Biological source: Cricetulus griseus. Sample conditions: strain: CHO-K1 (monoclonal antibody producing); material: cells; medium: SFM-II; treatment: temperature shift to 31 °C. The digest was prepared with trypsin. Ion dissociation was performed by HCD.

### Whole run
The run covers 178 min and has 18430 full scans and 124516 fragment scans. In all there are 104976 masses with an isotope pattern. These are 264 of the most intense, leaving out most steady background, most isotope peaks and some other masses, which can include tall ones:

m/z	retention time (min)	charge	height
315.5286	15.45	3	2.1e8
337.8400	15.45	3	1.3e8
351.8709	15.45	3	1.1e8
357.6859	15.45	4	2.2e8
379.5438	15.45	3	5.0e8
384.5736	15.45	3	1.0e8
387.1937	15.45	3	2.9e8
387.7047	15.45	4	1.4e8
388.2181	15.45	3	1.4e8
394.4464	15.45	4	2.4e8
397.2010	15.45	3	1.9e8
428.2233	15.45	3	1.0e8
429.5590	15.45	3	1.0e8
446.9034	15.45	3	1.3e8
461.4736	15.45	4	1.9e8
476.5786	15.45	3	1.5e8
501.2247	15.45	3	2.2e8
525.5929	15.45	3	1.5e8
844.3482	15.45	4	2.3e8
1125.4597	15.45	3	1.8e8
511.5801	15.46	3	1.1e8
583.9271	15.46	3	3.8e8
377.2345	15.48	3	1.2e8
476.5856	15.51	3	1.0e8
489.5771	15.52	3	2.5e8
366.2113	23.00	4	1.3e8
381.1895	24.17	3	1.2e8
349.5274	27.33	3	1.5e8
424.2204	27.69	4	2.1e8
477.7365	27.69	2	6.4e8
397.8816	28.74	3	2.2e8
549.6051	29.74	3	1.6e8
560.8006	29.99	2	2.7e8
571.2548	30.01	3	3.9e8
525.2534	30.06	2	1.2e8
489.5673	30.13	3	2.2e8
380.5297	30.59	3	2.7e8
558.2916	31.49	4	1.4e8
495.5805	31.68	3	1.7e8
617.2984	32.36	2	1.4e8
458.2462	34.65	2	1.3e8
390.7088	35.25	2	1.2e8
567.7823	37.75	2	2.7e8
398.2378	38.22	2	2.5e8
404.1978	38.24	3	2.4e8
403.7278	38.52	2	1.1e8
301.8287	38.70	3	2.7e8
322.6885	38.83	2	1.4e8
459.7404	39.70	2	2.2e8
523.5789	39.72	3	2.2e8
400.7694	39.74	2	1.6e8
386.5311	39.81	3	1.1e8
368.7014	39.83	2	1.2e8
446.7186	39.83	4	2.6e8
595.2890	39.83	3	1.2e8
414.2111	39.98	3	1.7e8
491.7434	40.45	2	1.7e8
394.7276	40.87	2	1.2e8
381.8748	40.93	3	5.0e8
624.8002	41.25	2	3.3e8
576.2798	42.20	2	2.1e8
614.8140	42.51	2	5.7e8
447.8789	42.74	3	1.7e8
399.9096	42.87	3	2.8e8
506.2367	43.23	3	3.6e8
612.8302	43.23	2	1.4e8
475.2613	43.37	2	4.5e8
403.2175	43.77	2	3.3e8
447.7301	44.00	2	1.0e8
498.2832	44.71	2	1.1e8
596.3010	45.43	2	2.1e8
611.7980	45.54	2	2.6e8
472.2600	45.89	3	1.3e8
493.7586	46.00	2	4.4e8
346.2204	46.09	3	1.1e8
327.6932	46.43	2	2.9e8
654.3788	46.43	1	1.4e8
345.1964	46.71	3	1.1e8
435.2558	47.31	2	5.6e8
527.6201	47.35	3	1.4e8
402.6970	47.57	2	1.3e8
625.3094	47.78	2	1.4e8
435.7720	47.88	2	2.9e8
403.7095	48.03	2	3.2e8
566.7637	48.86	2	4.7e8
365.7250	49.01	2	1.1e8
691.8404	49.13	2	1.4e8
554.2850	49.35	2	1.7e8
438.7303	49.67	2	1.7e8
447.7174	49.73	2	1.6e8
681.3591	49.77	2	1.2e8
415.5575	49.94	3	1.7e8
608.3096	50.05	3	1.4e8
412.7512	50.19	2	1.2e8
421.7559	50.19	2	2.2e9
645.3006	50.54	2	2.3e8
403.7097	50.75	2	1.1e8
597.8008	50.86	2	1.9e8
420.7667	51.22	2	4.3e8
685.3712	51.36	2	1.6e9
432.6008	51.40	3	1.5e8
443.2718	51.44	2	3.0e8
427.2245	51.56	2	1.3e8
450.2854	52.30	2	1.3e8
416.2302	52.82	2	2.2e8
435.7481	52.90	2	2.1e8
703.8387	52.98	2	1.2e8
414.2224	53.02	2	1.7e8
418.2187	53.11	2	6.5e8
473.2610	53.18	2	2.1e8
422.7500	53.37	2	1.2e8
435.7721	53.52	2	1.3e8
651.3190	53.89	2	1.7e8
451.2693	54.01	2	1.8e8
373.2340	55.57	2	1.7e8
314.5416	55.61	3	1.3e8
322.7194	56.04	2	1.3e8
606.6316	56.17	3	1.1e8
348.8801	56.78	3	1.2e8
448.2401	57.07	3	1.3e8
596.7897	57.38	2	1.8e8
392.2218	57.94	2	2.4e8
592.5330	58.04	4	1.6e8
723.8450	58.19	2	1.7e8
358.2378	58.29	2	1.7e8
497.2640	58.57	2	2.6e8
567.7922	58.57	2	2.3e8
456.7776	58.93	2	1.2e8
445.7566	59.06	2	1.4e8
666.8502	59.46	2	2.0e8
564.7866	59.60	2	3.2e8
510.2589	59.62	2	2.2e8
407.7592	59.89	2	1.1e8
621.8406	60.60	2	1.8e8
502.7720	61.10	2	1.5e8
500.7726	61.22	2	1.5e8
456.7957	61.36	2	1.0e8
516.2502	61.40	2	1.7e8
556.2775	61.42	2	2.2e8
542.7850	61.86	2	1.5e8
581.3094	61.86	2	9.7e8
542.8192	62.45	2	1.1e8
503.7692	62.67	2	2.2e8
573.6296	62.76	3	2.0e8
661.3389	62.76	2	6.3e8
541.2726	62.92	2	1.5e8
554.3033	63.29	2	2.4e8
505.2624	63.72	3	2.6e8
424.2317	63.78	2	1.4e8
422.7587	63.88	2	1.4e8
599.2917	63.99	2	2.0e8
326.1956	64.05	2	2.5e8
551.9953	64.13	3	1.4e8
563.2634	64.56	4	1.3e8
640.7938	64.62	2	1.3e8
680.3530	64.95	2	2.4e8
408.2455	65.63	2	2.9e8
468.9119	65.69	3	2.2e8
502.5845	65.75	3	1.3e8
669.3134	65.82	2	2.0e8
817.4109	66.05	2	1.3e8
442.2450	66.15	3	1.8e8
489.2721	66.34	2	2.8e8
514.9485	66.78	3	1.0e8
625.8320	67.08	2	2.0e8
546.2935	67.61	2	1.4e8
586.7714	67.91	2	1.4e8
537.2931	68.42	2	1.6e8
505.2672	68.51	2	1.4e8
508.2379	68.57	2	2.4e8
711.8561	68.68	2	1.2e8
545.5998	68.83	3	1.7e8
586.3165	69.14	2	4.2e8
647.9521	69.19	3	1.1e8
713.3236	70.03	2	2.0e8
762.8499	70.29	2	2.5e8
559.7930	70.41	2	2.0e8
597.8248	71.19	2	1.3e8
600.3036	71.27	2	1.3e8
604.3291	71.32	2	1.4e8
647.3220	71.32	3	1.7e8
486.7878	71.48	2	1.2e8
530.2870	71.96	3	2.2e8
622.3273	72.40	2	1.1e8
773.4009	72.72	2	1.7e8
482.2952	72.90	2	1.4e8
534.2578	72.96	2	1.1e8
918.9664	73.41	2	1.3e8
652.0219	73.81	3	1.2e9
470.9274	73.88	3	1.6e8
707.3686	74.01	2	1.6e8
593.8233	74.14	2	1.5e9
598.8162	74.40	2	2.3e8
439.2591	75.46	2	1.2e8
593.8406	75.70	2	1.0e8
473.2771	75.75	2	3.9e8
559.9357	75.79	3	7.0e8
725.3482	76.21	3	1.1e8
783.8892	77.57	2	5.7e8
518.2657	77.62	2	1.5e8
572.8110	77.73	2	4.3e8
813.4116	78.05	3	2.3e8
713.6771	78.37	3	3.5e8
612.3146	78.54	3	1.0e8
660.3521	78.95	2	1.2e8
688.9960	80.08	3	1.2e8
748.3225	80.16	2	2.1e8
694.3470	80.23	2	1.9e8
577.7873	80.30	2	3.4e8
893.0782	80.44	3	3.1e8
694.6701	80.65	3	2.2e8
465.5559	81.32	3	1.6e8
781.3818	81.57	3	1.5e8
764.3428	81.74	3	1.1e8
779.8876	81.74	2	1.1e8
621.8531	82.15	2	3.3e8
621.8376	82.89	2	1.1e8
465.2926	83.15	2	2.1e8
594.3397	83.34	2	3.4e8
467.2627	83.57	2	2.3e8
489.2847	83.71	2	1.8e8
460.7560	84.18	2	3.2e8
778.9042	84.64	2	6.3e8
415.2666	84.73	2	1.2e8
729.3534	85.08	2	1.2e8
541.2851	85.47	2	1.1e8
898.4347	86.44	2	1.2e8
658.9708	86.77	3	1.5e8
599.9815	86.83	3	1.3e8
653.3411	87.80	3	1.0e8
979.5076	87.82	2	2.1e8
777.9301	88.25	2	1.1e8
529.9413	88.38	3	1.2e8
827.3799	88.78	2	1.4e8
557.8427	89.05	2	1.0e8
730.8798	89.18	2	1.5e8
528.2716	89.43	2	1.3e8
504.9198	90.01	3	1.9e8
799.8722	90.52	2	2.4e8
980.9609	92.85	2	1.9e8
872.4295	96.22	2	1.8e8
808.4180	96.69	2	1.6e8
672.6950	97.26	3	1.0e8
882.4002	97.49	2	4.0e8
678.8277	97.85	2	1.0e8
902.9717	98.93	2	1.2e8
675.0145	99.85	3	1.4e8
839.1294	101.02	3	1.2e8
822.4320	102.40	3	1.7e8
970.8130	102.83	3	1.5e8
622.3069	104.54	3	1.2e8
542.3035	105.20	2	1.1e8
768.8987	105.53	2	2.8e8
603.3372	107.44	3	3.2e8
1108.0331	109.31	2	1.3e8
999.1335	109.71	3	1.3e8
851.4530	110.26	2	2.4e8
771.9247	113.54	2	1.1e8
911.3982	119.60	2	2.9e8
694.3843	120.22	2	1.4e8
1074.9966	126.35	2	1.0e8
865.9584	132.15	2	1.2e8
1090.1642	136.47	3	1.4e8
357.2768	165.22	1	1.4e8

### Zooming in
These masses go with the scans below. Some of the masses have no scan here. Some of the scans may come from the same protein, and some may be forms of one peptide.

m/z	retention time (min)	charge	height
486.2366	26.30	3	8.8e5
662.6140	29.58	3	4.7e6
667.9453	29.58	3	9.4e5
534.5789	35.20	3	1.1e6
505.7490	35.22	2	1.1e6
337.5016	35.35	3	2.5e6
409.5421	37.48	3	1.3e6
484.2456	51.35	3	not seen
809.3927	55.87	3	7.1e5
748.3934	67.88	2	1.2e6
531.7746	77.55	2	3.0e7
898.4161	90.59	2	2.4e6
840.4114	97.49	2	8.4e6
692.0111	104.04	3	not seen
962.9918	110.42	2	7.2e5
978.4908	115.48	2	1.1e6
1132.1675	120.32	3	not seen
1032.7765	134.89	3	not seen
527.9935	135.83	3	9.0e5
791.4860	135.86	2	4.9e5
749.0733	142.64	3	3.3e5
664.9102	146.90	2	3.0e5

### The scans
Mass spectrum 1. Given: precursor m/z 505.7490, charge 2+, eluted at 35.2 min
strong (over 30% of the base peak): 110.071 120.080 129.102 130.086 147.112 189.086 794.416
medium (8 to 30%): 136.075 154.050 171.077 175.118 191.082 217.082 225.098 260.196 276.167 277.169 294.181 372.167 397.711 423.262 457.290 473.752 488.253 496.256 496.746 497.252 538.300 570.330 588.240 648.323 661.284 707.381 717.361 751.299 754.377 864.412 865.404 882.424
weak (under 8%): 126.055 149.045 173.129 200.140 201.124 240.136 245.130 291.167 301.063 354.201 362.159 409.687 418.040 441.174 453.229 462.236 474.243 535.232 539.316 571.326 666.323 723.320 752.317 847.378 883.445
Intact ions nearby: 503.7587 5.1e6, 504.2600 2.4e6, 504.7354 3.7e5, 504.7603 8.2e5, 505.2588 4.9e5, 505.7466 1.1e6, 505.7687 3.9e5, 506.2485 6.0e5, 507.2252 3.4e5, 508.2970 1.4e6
Putative peptide: SESHFYLK (prob. 0.99)
Protein: Lysosome-associated membrane glycoprotein 2 (LAMP2, P49130)
Annotated peaks: 147.112 -> y1 | 260.196 -> y2 | 423.262 -> y3 | 570.330 -> y4 | 707.381 -> y5 | 354.201 -> y5^2 | 794.416 -> y6 | 397.711 -> y6^2 | 462.236 -> y7^2 | 217.082 -> b2 | 441.174 -> b4 | 588.240 -> b5 | 751.299 -> b6 | 129.102 -> y1-H2O | 130.086 -> y1-NH3 | 453.229 -> y7-H2O^2 | 189.086 -> a2 | 496.746 -> parent-H2O^2 | 225.098 -> internal SH | 372.167 -> internal SHF | 535.232 -> internal SHFY | 110.071 -> H immonium | 120.080 -> F immonium | 136.075 -> Y immonium

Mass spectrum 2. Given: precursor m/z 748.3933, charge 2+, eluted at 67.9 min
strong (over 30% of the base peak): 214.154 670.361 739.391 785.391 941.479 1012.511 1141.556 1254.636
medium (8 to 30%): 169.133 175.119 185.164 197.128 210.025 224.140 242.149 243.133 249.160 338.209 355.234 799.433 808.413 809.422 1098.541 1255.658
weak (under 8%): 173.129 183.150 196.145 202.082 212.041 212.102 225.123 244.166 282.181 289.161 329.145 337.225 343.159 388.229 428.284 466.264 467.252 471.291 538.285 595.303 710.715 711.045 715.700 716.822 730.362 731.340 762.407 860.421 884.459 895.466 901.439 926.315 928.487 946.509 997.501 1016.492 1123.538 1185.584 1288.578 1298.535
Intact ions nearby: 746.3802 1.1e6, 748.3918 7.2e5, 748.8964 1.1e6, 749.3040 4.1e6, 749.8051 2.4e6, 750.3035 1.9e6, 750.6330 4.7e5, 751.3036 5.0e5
Putative peptide: QLLEAGVDPNAVNR (prob. 0.99)
Protein: Cyclin dependent kinase inhibitor 2B (LOC113833995, A0A8C2M2W4)
Annotated peaks: 175.119 -> y1 | 289.161 -> y2 | 388.229 -> y3 | 670.361 -> y6 | 785.391 -> y7 | 884.459 -> y8 | 941.479 -> y9 | 1012.511 -> y10 | 1141.556 -> y11 | 1254.636 -> y12 | 242.149 -> b2 | 355.234 -> b3 | 1123.538 -> y11-H2O | 224.140 -> b2-H2O | 225.123 -> b2-NH3 | 337.225 -> b3-H2O | 338.209 -> b3-NH3 | 466.264 -> b4-H2O | 467.252 -> b4-NH3 | 538.285 -> b5-NH3 | 595.303 -> b6-NH3 | 808.413 -> b8-H2O | 214.154 -> a2 | 739.391 -> parent-H2O^2 | 212.102 -> internal PN | 243.133 -> internal LE | 343.159 -> internal AGVD

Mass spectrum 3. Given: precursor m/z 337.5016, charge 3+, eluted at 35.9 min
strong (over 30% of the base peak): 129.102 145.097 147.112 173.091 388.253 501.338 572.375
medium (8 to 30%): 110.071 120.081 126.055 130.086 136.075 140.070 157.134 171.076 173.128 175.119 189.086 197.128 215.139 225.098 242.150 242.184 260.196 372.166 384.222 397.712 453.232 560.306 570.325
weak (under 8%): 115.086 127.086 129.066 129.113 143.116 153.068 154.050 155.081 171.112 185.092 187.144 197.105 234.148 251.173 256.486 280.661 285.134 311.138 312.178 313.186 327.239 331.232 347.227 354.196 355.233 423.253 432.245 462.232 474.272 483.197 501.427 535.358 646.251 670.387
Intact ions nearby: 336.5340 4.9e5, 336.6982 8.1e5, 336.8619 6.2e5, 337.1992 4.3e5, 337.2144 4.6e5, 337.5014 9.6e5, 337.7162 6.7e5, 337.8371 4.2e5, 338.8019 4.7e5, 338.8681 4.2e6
Same neutral mass as scan 1, in a different charge state. The peaks in common include scan 1's y1, y2, y3, y4, y5^2, y6^2 and y7^2.
Putative peptide: SESHFYLK (prob. 0.99)
Protein: Lysosome-associated membrane glycoprotein 2 (LAMP2, P49130)
Annotated peaks: 147.112 -> y1 | 260.196 -> y2 | 423.253 -> y3 | 570.325 -> y4 | 354.196 -> y5^2 | 397.712 -> y6^2 | 462.232 -> y7^2 | 129.102 -> y1-H2O | 130.086 -> y1-NH3 | 242.184 -> y2-H2O | 453.232 -> y7-H2O^2 | 189.086 -> a2 | 372.166 -> internal SHF | 110.071 -> H immonium | 120.081 -> F immonium | 136.075 -> Y immonium

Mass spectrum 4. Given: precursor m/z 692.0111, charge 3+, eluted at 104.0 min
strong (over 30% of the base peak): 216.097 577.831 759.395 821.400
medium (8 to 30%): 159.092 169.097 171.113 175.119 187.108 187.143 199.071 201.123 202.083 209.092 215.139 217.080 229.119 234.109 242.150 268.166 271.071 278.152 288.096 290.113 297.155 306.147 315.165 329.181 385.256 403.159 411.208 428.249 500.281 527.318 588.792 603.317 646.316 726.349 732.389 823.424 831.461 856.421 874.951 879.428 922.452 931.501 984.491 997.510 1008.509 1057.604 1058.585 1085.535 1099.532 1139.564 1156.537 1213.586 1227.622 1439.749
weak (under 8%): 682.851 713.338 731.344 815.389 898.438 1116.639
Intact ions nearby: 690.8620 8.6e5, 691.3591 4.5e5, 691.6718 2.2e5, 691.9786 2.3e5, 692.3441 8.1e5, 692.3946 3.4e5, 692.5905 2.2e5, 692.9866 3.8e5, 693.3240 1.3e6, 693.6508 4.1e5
Putative peptide: unassigned

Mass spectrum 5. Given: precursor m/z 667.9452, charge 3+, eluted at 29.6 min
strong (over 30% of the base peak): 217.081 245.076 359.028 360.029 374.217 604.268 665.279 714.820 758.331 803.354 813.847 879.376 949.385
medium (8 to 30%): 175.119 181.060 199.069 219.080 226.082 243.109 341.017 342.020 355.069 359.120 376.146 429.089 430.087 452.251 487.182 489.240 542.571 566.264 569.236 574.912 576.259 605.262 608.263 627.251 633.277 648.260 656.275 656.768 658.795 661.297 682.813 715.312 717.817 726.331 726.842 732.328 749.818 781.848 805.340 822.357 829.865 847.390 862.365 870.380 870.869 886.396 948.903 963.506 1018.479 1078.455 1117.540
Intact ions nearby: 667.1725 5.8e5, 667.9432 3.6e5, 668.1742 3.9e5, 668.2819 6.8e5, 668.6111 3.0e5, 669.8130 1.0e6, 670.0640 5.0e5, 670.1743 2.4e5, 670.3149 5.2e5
Putative peptide: DENQSVNHQM[+15.9949]AQDDAQR (prob. 0.99)
Protein: Annexin (Anxa7, A0A8C2M2V3)
Annotated peaks: 175.119 -> y1 | 374.217 -> y3 | 489.240 -> y4 | 604.268 -> y5 | 732.328 -> y6 | 803.354 -> y7 | 1078.455 -> y9 | 608.263 -> y10^2 | 665.279 -> y11^2 | 714.820 -> y12^2 | 758.331 -> y13^2 | 822.357 -> y14^2 | 879.376 -> y15^2 | 245.076 -> b2 | 359.120 -> b3 | 487.182 -> b4 | 715.312 -> y6-NH3 | 886.396 -> y8-CH4SO | 576.259 -> y10-CH4SO^2 | 656.275 -> y11-H2O^2 | 656.768 -> y11-NH3^2 | 682.813 -> y12-CH4SO^2 | 726.331 -> y13-CH4SO^2 | 749.818 -> y13-NH3^2 | 813.847 -> y14-NH3^2 | 870.380 -> y15-H2O^2 | 870.869 -> y15-NH3^2 | 627.251 -> b11-NH3^2 | 217.081 -> a2 | 219.080 -> internal M[+15.9949]A | 243.109 -> internal NQ

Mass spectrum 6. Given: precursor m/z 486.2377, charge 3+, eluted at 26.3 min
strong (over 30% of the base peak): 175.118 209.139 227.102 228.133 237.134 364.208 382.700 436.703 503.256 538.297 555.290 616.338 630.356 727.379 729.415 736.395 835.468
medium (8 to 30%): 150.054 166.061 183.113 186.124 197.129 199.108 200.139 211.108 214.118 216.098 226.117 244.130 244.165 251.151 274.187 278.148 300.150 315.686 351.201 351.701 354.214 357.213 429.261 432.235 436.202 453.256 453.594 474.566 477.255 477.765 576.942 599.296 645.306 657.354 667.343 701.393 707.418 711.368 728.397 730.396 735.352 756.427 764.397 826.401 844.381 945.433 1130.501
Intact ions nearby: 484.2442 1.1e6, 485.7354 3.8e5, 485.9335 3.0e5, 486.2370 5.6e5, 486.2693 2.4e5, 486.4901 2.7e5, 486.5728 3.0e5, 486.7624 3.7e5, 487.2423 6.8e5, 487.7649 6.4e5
Putative peptide: LNVNATDSSPSSHK (prob. 0.90)
Protein: General transcription factor IIH subunit 1 (H671_3g10391, A0A061IDM7)
Annotated peaks: 555.290 -> y5 | 278.148 -> y5^2 | 844.381 -> y8 | 945.433 -> y9 | 1130.501 -> y11 | 228.133 -> b2 | 211.108 -> b2-NH3 | 200.139 -> a2

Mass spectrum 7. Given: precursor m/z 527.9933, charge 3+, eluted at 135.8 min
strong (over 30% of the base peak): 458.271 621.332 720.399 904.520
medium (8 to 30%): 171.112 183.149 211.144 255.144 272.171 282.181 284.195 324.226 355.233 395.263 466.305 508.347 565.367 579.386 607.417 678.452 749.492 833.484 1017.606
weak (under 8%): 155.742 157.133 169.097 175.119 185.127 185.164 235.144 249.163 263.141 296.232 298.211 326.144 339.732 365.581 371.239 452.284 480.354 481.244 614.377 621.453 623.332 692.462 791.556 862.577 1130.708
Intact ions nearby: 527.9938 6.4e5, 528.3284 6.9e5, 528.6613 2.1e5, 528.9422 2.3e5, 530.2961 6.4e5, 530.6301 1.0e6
Putative peptide: AVLAPLIALVYSVPR (prob. 0.99)
Protein: Thioredoxin-related transmembrane protein 2 (Tmx2, G3HRH4)
Annotated peaks: 175.119 -> y1 | 272.171 -> y2 | 371.239 -> y3 | 458.271 -> y4 | 621.332 -> y5 | 720.399 -> y6 | 833.484 -> y7 | 904.520 -> y8 | 1017.606 -> y9 | 1130.708 -> y10 | 614.377 -> y11^2 | 171.112 -> b2 | 284.195 -> b3 | 355.233 -> b4 | 452.284 -> b5 | 565.367 -> b6 | 678.452 -> b7 | 749.492 -> b8 | 862.577 -> b9 | 255.144 -> y2-NH3 | 157.133 -> internal LA-CO | 169.097 -> internal AP | 183.149 -> internal PL-CO | 185.127 -> internal LA | 211.144 -> internal PL | 282.181 -> internal LAP | 298.211 -> internal LIA | 324.226 -> internal PLI | 395.263 -> internal LAPL | 508.347 -> internal PLIAL | 607.417 -> internal PLIALV

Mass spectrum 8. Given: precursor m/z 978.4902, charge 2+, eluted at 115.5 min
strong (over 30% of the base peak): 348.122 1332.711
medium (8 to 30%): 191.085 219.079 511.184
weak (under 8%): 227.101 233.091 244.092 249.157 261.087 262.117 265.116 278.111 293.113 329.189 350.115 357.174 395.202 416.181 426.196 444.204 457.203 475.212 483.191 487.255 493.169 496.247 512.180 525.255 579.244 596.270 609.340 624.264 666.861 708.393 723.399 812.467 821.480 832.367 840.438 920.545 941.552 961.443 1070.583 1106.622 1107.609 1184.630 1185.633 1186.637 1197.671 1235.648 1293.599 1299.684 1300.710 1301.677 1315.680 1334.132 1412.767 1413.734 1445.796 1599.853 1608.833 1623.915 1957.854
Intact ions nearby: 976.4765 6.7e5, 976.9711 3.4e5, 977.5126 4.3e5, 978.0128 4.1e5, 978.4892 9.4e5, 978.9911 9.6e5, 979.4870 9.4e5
Putative peptide: SMEYIPEGEVLVLTYGR (prob. 0.99)
Protein: Serine-threonine kinase receptor-associated protein (Strap, A0A8C2LHH8)
Annotated peaks: 395.202 -> y3 | 496.247 -> y4 | 609.340 -> y5 | 708.393 -> y6 | 821.480 -> y7 | 920.545 -> y8 | 1106.622 -> y10 | 1235.648 -> y11 | 1332.711 -> y12 | 666.861 -> y12^2 | 1445.796 -> y13 | 723.399 -> y13^2 | 1608.833 -> y14 | 219.079 -> b2 | 348.122 -> b3 | 511.184 -> b4 | 624.264 -> b5 | 1315.680 -> y12-NH3 | 493.169 -> b4-H2O | 832.367 -> b7-H2O | 191.085 -> a2 | 483.191 -> a4 | 596.270 -> a5 | 227.101 -> internal PE | 261.087 -> internal ME | 265.116 -> internal TY | 293.113 -> internal EY

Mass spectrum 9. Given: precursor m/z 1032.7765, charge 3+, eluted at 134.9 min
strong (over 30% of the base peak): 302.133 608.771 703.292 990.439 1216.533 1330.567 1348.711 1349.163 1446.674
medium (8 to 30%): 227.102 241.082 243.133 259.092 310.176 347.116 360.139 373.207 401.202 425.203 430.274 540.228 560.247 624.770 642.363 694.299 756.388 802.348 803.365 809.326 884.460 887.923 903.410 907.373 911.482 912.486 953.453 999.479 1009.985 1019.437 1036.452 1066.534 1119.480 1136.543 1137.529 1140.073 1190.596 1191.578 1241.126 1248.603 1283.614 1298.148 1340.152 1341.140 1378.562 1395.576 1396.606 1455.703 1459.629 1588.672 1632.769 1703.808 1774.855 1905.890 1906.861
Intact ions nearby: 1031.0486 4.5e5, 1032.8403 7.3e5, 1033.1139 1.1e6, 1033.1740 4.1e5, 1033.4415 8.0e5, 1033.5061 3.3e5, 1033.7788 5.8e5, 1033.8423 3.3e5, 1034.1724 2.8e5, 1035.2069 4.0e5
Putative peptide: WC[+57.0215]SFLDNLTEELEENPESTVYDDYK (prob. 0.99)
Protein: Nucleolar protein 10 (Nol10, G3HB02)
Annotated peaks: 310.176 -> y2 | 425.203 -> y3 | 540.228 -> y4 | 703.292 -> y5 | 802.348 -> y6 | 903.410 -> y7 | 990.439 -> y8 | 1119.480 -> y9 | 560.247 -> y9^2 | 1216.533 -> y10 | 608.771 -> y10^2 | 1330.567 -> y11 | 1459.629 -> y12 | 1588.672 -> y13 | 347.116 -> b2 | 694.299 -> b5 | 809.326 -> b6 | 1036.452 -> b8 | 1395.576 -> b11 | 907.373 -> y15-NH3^2 | 1019.437 -> b8-NH3 | 1378.562 -> b11-NH3 | 227.102 -> internal PE | 241.082 -> internal EE-H2O | 243.133 -> internal EL | 259.092 -> internal EE | 360.139 -> internal TEE
Likely co-fragmented peptide: SVDVTNTTFLLMAASVYFHDQNPDAALR/3 at m/z 1032.84, with 302.133 -> b3 | 401.202 -> b4 | 430.274 -> y4 | 884.460 -> y8 | 999.479 -> y9 | 1136.543 -> y10 | 1283.614 -> y11 | 1446.674 -> y12 | 1632.769 -> y14 | 1703.808 -> y15 | 1774.855 -> y16 | 1905.890 -> y17

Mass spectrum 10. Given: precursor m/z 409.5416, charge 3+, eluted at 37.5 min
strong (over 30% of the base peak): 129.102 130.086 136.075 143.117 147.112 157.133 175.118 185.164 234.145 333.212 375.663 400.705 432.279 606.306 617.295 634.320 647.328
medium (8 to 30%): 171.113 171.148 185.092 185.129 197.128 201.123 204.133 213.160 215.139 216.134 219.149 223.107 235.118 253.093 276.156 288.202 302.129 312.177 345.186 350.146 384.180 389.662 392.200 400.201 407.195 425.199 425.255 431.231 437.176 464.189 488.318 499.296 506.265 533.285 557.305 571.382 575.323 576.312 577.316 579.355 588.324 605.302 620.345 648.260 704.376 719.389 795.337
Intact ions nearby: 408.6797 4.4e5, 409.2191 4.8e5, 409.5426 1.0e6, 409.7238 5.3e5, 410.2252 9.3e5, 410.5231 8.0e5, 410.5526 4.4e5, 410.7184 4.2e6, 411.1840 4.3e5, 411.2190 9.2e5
Putative peptide: SPHDPNFVVSK (prob. 0.99)
Protein: Polyglutamine-binding protein 1 (Pqbp1, G3HNC8)
Annotated peaks: 147.112 -> y1 | 234.145 -> y2 | 333.212 -> y3 | 432.279 -> y4 | 579.355 -> y5 | 185.092 -> b2 | 437.176 -> b4 | 795.337 -> b7 | 129.102 -> y1-H2O | 130.086 -> y1-NH3 | 216.134 -> y2-H2O | 389.662 -> b7-NH3^2 | 350.146 -> internal PHD | 464.189 -> internal HDPN | 557.305 -> internal PNFVV

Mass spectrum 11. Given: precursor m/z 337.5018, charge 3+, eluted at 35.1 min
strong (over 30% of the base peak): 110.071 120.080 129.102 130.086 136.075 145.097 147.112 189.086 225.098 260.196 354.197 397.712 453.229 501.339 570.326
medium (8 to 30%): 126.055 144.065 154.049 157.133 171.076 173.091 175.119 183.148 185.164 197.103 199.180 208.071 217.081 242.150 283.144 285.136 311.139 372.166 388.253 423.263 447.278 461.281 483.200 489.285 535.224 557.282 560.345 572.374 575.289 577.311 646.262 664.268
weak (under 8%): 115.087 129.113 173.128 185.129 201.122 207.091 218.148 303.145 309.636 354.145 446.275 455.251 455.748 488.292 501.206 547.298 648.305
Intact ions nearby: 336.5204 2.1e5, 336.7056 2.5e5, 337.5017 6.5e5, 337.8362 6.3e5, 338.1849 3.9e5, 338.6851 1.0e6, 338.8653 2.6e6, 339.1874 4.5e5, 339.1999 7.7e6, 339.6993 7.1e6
The same neutral mass as scan 1, at another charge and at about the same time. The peaks in common include that scan's b2, y1, y2, y3, y4, y5^2 and y6^2.
Putative peptide: SESHFYLK (prob. 0.99)
Protein: Lysosome-associated membrane glycoprotein 2 (LAMP2, P49130)
Annotated peaks: 147.112 -> y1 | 260.196 -> y2 | 423.263 -> y3 | 570.326 -> y4 | 354.197 -> y5^2 | 397.712 -> y6^2 | 217.081 -> b2 | 129.102 -> y1-H2O | 130.086 -> y1-NH3 | 453.229 -> y7-H2O^2 | 189.086 -> a2 | 197.103 -> internal SH-CO | 225.098 -> internal SH | 283.144 -> internal FY-CO | 285.136 -> internal HF | 311.139 -> internal FY | 372.166 -> internal SHF | 501.206 -> internal ESHF | 535.224 -> internal SHFY | 110.071 -> H immonium | 120.080 -> F immonium | 136.075 -> Y immonium

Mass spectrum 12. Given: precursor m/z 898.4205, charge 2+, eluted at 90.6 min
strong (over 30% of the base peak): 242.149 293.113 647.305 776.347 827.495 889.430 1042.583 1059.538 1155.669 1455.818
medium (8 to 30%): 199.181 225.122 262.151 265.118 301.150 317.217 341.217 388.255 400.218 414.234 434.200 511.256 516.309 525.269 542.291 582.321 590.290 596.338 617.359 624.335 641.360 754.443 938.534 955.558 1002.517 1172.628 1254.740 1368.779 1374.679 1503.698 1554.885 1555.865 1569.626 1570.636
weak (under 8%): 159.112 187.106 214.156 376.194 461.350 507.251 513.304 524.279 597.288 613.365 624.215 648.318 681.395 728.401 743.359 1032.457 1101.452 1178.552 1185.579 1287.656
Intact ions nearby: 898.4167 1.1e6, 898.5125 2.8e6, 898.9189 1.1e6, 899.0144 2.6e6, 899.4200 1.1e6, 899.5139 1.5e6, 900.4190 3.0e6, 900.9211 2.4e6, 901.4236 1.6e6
Putative peptide: YEESDLGLLEGGVGDSR (prob. 0.99)
Protein: protein-histidine N-methyltransferase (Setd3, G3HIW3)
Annotated peaks: 262.151 -> y2 | 434.200 -> y4 | 590.290 -> y6 | 647.305 -> y7 | 776.347 -> y8 | 889.430 -> y9 | 1002.517 -> y10 | 1059.538 -> y11 | 1172.628 -> y12 | 1287.656 -> y13 | 1374.679 -> y14 | 293.113 -> b2 | 624.215 -> b5 | 743.359 -> y15-H2O^2 | 265.118 -> a2
Likely co-fragmented peptide: LQVSNVLSQPLTQAAVK/2 at m/z 898.51, with 242.149 -> b2 | 317.217 -> y3 | 341.217 -> b3 | 388.255 -> y4 | 542.291 -> b5 | 617.359 -> y6 | 641.360 -> b6 | 754.443 -> b7 | 827.495 -> y8 | 955.558 -> y9 | 1042.583 -> y10 | 1155.669 -> y11 | 1254.740 -> y12 | 1368.779 -> y13 | 1455.818 -> y14 | 1554.885 -> y15

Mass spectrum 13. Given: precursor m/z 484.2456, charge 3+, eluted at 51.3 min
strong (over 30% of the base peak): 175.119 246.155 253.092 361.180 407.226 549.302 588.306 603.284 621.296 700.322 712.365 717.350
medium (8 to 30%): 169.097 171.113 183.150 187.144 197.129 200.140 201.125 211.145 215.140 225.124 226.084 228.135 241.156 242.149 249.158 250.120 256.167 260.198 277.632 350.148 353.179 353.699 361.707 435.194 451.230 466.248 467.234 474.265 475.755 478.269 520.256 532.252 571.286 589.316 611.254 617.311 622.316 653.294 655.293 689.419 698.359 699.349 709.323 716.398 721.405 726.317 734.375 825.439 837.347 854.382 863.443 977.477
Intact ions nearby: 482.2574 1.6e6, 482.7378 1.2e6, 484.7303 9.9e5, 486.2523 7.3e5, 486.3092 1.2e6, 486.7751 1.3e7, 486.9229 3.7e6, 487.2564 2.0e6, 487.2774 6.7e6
Putative peptide: APHDVTLENIDAR (prob. 0.99)
Protein: Oncostatin-M-specific receptor subunit beta (Osmr, A0A9J7JFG1)
Annotated peaks: 175.119 -> y1 | 246.155 -> y2 | 361.180 -> y3 | 474.265 -> y4 | 588.306 -> y5 | 717.350 -> y6 | 466.248 -> y8^2 | 169.097 -> b2 | 520.256 -> b5 | 621.296 -> b6 | 734.375 -> b7 | 977.477 -> b9 | 603.284 -> b11^2 | 571.286 -> y5-NH3 | 699.349 -> y6-H2O | 700.322 -> y6-NH3

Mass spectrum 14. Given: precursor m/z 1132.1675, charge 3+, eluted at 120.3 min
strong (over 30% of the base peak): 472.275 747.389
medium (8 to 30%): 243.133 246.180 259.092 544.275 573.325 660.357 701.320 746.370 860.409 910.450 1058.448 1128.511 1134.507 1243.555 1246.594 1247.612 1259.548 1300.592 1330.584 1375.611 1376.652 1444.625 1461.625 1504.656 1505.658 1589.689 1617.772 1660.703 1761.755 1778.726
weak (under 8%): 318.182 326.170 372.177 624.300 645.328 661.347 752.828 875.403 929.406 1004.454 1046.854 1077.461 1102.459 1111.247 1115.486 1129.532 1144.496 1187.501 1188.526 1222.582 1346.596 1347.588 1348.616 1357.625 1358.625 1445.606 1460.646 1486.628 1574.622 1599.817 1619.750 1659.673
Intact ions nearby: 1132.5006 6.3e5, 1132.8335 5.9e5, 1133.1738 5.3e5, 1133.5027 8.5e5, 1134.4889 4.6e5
Putative peptide: IGFPETTEEELEEITSENSDSM[+15.9949]YSSTPEVK (prob. 0.99)
Protein: Serine-threonine kinase receptor-associated protein (Strap, A0A8C2LHH8)
Annotated peaks: 246.180 -> y2 | 472.275 -> y4 | 573.325 -> y5 | 660.357 -> y6 | 747.389 -> y7 | 910.450 -> y8 | 1259.548 -> y11 | 1346.596 -> y12 | 1460.646 -> y13 | 1589.689 -> y14 | 318.182 -> b3 | 544.275 -> b5 | 645.328 -> b6 | 746.370 -> b7 | 875.403 -> b8 | 1004.454 -> b9 | 1246.594 -> b11 | 1375.611 -> b12 | 1504.656 -> b13 | 1617.772 -> b14 | 1659.673 -> y15-NH3 | 1187.501 -> y21-NH3^2 | 1115.486 -> b10-H2O | 1357.625 -> b12-H2O | 243.133 -> internal EL | 259.092 -> internal EE | 326.170 -> internal PEV | 372.177 -> internal EEL | 1347.588 -> y12 isotope | 1358.625 -> b12-H2O isotope | 1505.658 -> b13 isotope

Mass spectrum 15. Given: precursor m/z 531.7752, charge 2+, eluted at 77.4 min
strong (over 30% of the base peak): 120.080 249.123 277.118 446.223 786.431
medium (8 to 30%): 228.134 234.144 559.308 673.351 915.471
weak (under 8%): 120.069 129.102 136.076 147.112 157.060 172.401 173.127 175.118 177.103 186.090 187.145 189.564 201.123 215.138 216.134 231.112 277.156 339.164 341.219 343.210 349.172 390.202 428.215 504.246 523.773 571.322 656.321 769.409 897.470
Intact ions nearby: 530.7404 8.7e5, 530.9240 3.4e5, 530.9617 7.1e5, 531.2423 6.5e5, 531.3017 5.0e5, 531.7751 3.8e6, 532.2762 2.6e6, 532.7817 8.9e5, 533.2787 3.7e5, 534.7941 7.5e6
Putative peptide: FELNLPDSK (prob. 0.99)
Protein: Lysosome-associated membrane glycoprotein 2 (LAMP2, P49130)
Annotated peaks: 147.112 -> y1 | 234.144 -> y2 | 349.172 -> y3 | 446.223 -> y4 | 559.308 -> y5 | 673.351 -> y6 | 786.431 -> y7 | 915.471 -> y8 | 277.118 -> b2 | 390.202 -> b3 | 504.246 -> b4 | 129.102 -> y1-H2O | 216.134 -> y2-H2O | 428.215 -> y4-H2O | 656.321 -> y6-NH3 | 769.409 -> y7-NH3 | 897.470 -> y8-H2O | 249.123 -> a2 | 228.134 -> internal LN | 341.219 -> internal LNL | 120.080 -> F immonium

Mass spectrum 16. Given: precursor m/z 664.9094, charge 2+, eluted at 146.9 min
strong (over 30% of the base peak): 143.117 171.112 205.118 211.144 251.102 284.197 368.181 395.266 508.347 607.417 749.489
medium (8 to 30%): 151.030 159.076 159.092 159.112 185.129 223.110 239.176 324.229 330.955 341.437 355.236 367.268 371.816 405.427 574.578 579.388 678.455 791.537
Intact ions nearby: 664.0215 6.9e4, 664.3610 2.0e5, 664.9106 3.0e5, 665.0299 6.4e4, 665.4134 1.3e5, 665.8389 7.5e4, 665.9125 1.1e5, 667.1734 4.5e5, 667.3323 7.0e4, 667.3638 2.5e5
Compared with scan 7, the neutral mass is about 253.15 Da lighter. The peaks in common include scan 7's b2, b3, b4, b7 and b8. Moved by the same mass: scan 7's y4 to 205.118 (y2 here), y5 to 368.181 (y3 here).
Putative peptide: AVLAPLIALVYSV (prob. 0.99)
Protein: Thioredoxin-related transmembrane protein 2 (Tmx2, G3HRH4)
Annotated peaks: 205.118 -> y2 | 368.181 -> y3 | 171.112 -> b2 | 284.197 -> b3 | 355.236 -> b4 | 678.455 -> b7 | 749.489 -> b8 | 143.117 -> a2 | 185.129 -> internal LA | 211.144 -> internal PL | 251.102 -> internal YS | 324.229 -> internal PLI | 395.266 -> internal LAPL | 508.347 -> internal PLIAL | 607.417 -> internal PLIALV

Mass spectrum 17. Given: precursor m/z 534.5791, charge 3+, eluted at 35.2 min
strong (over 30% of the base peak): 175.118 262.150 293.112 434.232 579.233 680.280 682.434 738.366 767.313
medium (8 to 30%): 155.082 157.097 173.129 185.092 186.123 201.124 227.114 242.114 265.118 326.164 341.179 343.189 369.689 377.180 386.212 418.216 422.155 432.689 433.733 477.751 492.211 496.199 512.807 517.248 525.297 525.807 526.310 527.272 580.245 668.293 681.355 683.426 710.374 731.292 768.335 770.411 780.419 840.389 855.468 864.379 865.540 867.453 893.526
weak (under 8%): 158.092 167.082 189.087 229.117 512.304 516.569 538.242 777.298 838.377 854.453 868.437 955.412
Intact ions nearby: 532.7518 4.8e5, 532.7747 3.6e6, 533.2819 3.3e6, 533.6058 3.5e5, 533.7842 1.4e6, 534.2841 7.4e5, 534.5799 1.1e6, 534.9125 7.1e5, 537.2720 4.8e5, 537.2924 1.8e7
Putative peptide: WRPSPGGPSTSDDSR (prob. 0.99)
Protein: Zinc finger CCHC-type and RNA-binding motif-containing protein 1 (Zcrb1, A0A8C2N728)
Annotated peaks: 175.118 -> y1 | 262.150 -> y2 | 377.180 -> y3 | 492.211 -> y4 | 579.233 -> y5 | 680.280 -> y6 | 767.313 -> y7 | 864.379 -> y8 | 432.689 -> y8^2 | 538.242 -> y11^2 | 343.189 -> b2 | 527.272 -> b4 | 681.355 -> b6 | 341.179 -> b6^2 | 738.366 -> b7 | 369.689 -> b7^2 | 418.216 -> b8^2 | 158.092 -> y1-NH3 | 326.164 -> b2-NH3 | 710.374 -> a7 | 155.082 -> internal PG | 157.097 -> internal PS-CO | 167.082 -> internal PS-H2O | 185.092 -> internal PS | 189.087 -> internal ST | 242.114 -> internal SPG

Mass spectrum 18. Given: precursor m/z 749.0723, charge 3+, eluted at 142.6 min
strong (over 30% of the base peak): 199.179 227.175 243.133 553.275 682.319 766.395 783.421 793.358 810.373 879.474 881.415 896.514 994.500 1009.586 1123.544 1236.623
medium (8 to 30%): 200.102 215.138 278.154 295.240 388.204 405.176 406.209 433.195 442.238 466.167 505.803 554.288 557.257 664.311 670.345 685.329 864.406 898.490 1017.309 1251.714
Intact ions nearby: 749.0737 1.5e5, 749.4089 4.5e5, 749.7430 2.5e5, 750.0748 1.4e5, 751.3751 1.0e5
Putative peptide: LILNEAELLLELAQEFQMK (prob. 0.99)
Protein: Protein O-linked-mannose beta-1,4-N-acetylglucosaminyltransferase 2 (Pomgnt2, G3H976)
Annotated peaks: 278.154 -> y2 | 406.209 -> y3 | 553.275 -> y4 | 682.319 -> y5 | 810.373 -> y6 | 881.415 -> y7 | 994.500 -> y8 | 1123.544 -> y9 | 1236.623 -> y10 | 227.175 -> b2 | 783.421 -> b7 | 896.514 -> b8 | 1009.586 -> b9 | 1251.714 -> b11 | 664.311 -> y5-H2O | 793.358 -> y6-NH3 | 766.395 -> b7-NH3 | 879.474 -> b8-NH3 | 199.179 -> a2 | 200.102 -> internal AQ | 215.138 -> internal EL-CO | 243.133 -> internal EL | 405.176 -> internal QEF

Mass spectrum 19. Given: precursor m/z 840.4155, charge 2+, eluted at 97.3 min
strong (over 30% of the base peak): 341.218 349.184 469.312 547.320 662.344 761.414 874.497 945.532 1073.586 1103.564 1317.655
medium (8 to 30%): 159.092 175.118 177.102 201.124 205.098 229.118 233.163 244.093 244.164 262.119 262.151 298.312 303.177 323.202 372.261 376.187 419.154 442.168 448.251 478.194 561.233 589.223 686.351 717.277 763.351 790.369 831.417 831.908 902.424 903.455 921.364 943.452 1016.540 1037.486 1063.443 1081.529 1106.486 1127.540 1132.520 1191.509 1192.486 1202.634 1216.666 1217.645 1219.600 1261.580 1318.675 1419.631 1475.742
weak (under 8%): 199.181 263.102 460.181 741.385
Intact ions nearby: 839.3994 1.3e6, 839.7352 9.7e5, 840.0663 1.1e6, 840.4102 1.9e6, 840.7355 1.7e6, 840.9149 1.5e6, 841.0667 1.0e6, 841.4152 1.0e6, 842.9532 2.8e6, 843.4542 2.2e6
Putative peptide: GFGTDEQAIVDVVSSR (prob. 0.99)
Protein: Annexin (Anxa7, A0A8C2M2V3)
Annotated peaks: 175.118 -> y1 | 262.151 -> y2 | 349.184 -> y3 | 448.251 -> y4 | 547.320 -> y5 | 662.344 -> y6 | 761.414 -> y7 | 874.497 -> y8 | 945.532 -> y9 | 1073.586 -> y10 | 1202.634 -> y11 | 1317.655 -> y12 | 1475.742 -> y14 | 205.098 -> b2 | 262.119 -> b3 | 478.194 -> b5 | 460.181 -> b5-H2O | 589.223 -> b6-H2O | 717.277 -> b7-H2O | 177.102 -> a2 | 831.417 -> parent-H2O^2 | 831.908 -> parent-NH3^2

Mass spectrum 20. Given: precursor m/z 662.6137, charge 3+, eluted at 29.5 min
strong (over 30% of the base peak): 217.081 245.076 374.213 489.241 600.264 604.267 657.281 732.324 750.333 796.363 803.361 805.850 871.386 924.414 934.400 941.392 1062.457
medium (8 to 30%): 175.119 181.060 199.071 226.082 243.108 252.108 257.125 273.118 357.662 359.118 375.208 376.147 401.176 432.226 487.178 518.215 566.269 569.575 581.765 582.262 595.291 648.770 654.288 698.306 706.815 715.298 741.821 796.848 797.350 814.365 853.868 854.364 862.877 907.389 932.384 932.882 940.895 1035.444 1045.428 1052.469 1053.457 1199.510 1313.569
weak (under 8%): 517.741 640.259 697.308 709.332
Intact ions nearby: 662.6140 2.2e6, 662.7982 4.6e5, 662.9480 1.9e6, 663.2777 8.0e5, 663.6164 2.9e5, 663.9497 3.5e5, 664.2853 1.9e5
Against scan 5, the neutral mass is about 15.99 Da lighter. The peaks in common include that scan's b3, b4, y1, y3, y4, y5, y6 and y7. Shifted by that mass, divided by the ion's charge: scan 5's y9 to 1062.457, y10^2 to 600.264, y11^2 to 657.281, y12^2 to 706.815, y13^2 to 750.333.
Putative peptide: DENQSVNHQMAQDDAQR (prob. 0.99)
Protein: Annexin (Anxa7, A0A8C2M2V3)
Annotated peaks: 175.119 -> y1 | 374.213 -> y3 | 489.241 -> y4 | 604.267 -> y5 | 732.324 -> y6 | 803.361 -> y7 | 934.400 -> y8 | 1062.457 -> y9 | 1199.510 -> y10 | 600.264 -> y10^2 | 1313.569 -> y11 | 657.281 -> y11^2 | 706.815 -> y12^2 | 750.333 -> y13^2 | 814.365 -> y14^2 | 871.386 -> y15^2 | 245.076 -> b2 | 359.118 -> b3 | 487.178 -> b4 | 715.298 -> y6-NH3 | 357.662 -> y6-H2O^2 | 1045.428 -> y9-NH3 | 648.770 -> y11-NH3^2 | 698.306 -> y12-NH3^2 | 741.821 -> y13-NH3^2 | 805.850 -> y14-NH3^2 | 862.877 -> y15-NH3^2 | 518.215 -> b9-NH3^2 | 217.081 -> a2 | 243.108 -> internal NQ | 252.108 -> internal NH

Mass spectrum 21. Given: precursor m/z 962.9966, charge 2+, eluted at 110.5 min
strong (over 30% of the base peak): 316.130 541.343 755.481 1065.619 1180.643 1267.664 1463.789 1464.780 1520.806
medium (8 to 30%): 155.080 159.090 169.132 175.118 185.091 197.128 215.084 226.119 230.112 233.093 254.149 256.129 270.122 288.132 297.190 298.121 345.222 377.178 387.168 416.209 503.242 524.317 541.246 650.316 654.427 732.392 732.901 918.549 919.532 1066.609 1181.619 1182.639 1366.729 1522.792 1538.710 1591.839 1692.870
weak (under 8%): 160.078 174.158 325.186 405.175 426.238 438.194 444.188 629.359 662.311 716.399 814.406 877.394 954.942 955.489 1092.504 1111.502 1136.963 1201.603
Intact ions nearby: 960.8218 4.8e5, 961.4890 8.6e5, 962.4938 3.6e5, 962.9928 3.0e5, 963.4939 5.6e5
Putative peptide: MTTAGPVSDFYTLPVGIR (prob. 0.99)
Protein: Beta-glucuronidase (Gusb, A0A9J7G0H5)
Annotated peaks: 175.118 -> y1 | 345.222 -> y3 | 541.343 -> y5 | 654.427 -> y6 | 755.481 -> y7 | 918.549 -> y8 | 1065.619 -> y9 | 1180.643 -> y10 | 1267.664 -> y11 | 1366.729 -> y12 | 1463.789 -> y13 | 732.392 -> y13^2 | 1520.806 -> y14 | 1591.839 -> y15 | 1692.870 -> y16 | 233.093 -> b2 | 405.175 -> b4 | 524.317 -> y5-NH3 | 215.084 -> b2-H2O | 316.130 -> b3-H2O | 387.168 -> b4-H2O | 444.188 -> b5-H2O | 541.246 -> b6-H2O | 155.080 -> internal GP | 169.132 -> internal PV-CO | 197.128 -> internal PV | 226.119 -> internal AGP | 230.112 -> internal TAG | 254.149 -> internal GPV | 325.186 -> internal AGPV | 1464.780 -> y13 isotope

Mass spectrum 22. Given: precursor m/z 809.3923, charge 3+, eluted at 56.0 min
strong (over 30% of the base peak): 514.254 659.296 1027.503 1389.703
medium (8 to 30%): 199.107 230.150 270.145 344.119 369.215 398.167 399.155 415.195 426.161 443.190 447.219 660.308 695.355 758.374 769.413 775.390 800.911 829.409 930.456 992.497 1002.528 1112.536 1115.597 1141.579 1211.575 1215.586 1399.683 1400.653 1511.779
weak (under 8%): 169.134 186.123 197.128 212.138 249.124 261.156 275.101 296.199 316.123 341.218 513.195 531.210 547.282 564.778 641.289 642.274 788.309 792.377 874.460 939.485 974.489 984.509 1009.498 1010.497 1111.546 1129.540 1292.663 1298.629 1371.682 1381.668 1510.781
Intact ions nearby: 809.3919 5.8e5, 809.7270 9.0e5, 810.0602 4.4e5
Putative peptide: GGDNVSEEKPVVSTPTAVPDGENK (prob. 0.99)
Protein: Thioredoxin-related transmembrane protein 2 (Tmx2, G3HRH4)
Annotated peaks: 261.156 -> y2 | 447.219 -> y4 | 659.296 -> y6 | 758.374 -> y7 | 829.409 -> y8 | 930.456 -> y9 | 1027.503 -> y10 | 514.254 -> y10^2 | 564.778 -> y11^2 | 1215.586 -> y12 | 1510.781 -> y15 | 992.497 -> y19^2 | 344.119 -> b4 | 443.190 -> b5 | 788.309 -> b8 | 1112.536 -> b11 | 1211.575 -> b12 | 1298.629 -> b13 | 1399.683 -> b14 | 641.289 -> y6-H2O | 642.274 -> y6-NH3 | 1009.498 -> y10-H2O | 1010.497 -> y10-NH3 | 1111.546 -> y11-NH3 | 426.161 -> b5-NH3 | 513.195 -> b6-NH3 | 1381.668 -> b14-H2O | 316.123 -> a4 | 415.195 -> a5 | 1371.682 -> a14 | 169.134 -> internal PV-CO | 197.128 -> internal PV | 199.107 -> internal TP | 270.145 -> internal PTA | 296.199 -> internal PVV | 369.215 -> internal PTAV | 1511.779 -> y15 isotope

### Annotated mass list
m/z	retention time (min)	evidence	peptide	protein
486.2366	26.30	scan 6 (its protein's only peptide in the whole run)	LNVNATDSSPSSHK	General transcription factor IIH subunit 1 (A0A061IDM7) (rests on one peptide)
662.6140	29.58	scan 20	DENQSVNHQMAQDDAQR	Anxa7
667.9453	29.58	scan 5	DENQSVNHQM[+15.9949]AQDDAQR	Anxa7
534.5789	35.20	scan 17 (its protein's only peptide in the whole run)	WRPSPGGPSTSDDSR	Zcrb1 (rests on one peptide)
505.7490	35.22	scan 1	SESHFYLK	LAMP2
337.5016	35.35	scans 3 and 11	SESHFYLK	LAMP2
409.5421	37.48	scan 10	SPHDPNFVVSK	Pqbp1
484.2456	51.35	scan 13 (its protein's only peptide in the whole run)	APHDVTLENIDAR	Osmr (rests on one peptide)
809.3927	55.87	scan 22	GGDNVSEEKPVVSTPTAVPDGENK	Tmx2
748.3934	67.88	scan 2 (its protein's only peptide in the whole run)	QLLEAGVDPNAVNR	Cyclin dependent kinase inhibitor 2B (A0A8C2M2W4) (rests on one peptide)
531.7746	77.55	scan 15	FELNLPDSK	LAMP2
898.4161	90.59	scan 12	YEESDLGLLEGGVGDSR	Setd3
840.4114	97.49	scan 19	GFGTDEQAIVDVVSSR	Anxa7
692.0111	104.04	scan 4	unknown	-
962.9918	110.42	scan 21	MTTAGPVSDFYTLPVGIR	Gusb
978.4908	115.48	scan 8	SMEYIPEGEVLVLTYGR	Strap
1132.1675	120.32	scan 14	IGFPETTEEELEEITSENSDSM[+15.9949]YSSTPEVK	Strap
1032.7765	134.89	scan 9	WC[+57.0215]SFLDNLTEELEENPESTVYDDYK	Nol10
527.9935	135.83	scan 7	AVLAPLIALVYSVPR	Tmx2
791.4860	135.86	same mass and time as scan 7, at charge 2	AVLAPLIALVYSVPR	Tmx2
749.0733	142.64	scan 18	LILNEAELLLELAQEFQMK	Pomgnt2
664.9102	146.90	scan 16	AVLAPLIALVYSV	Tmx2

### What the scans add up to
- Scans 1, 3, 11 and 15: 2 peptides of Lysosome-associated membrane glycoprotein 2 (LAMP2, P49130). These scans cover residues 29-37 and 290-297 of its 410 residues.
- Scans 5, 19 and 20: 2 peptides of Annexin (Anxa7, A0A8C2M2V3). These scans cover residues 175-190 and 307-323 of its 463 residues.
- Scans 7, 16 and 22: 3 peptides of Thioredoxin-related transmembrane protein 2 (Tmx2, G3HRH4). These scans cover residues 2-16 and 270-293 of its 296 residues.
- Scans 8 and 14: 2 peptides of Serine-threonine kinase receptor-associated protein (Strap, A0A8C2LHH8). These scans cover residues 188-204 and 320-349 of its 350 residues.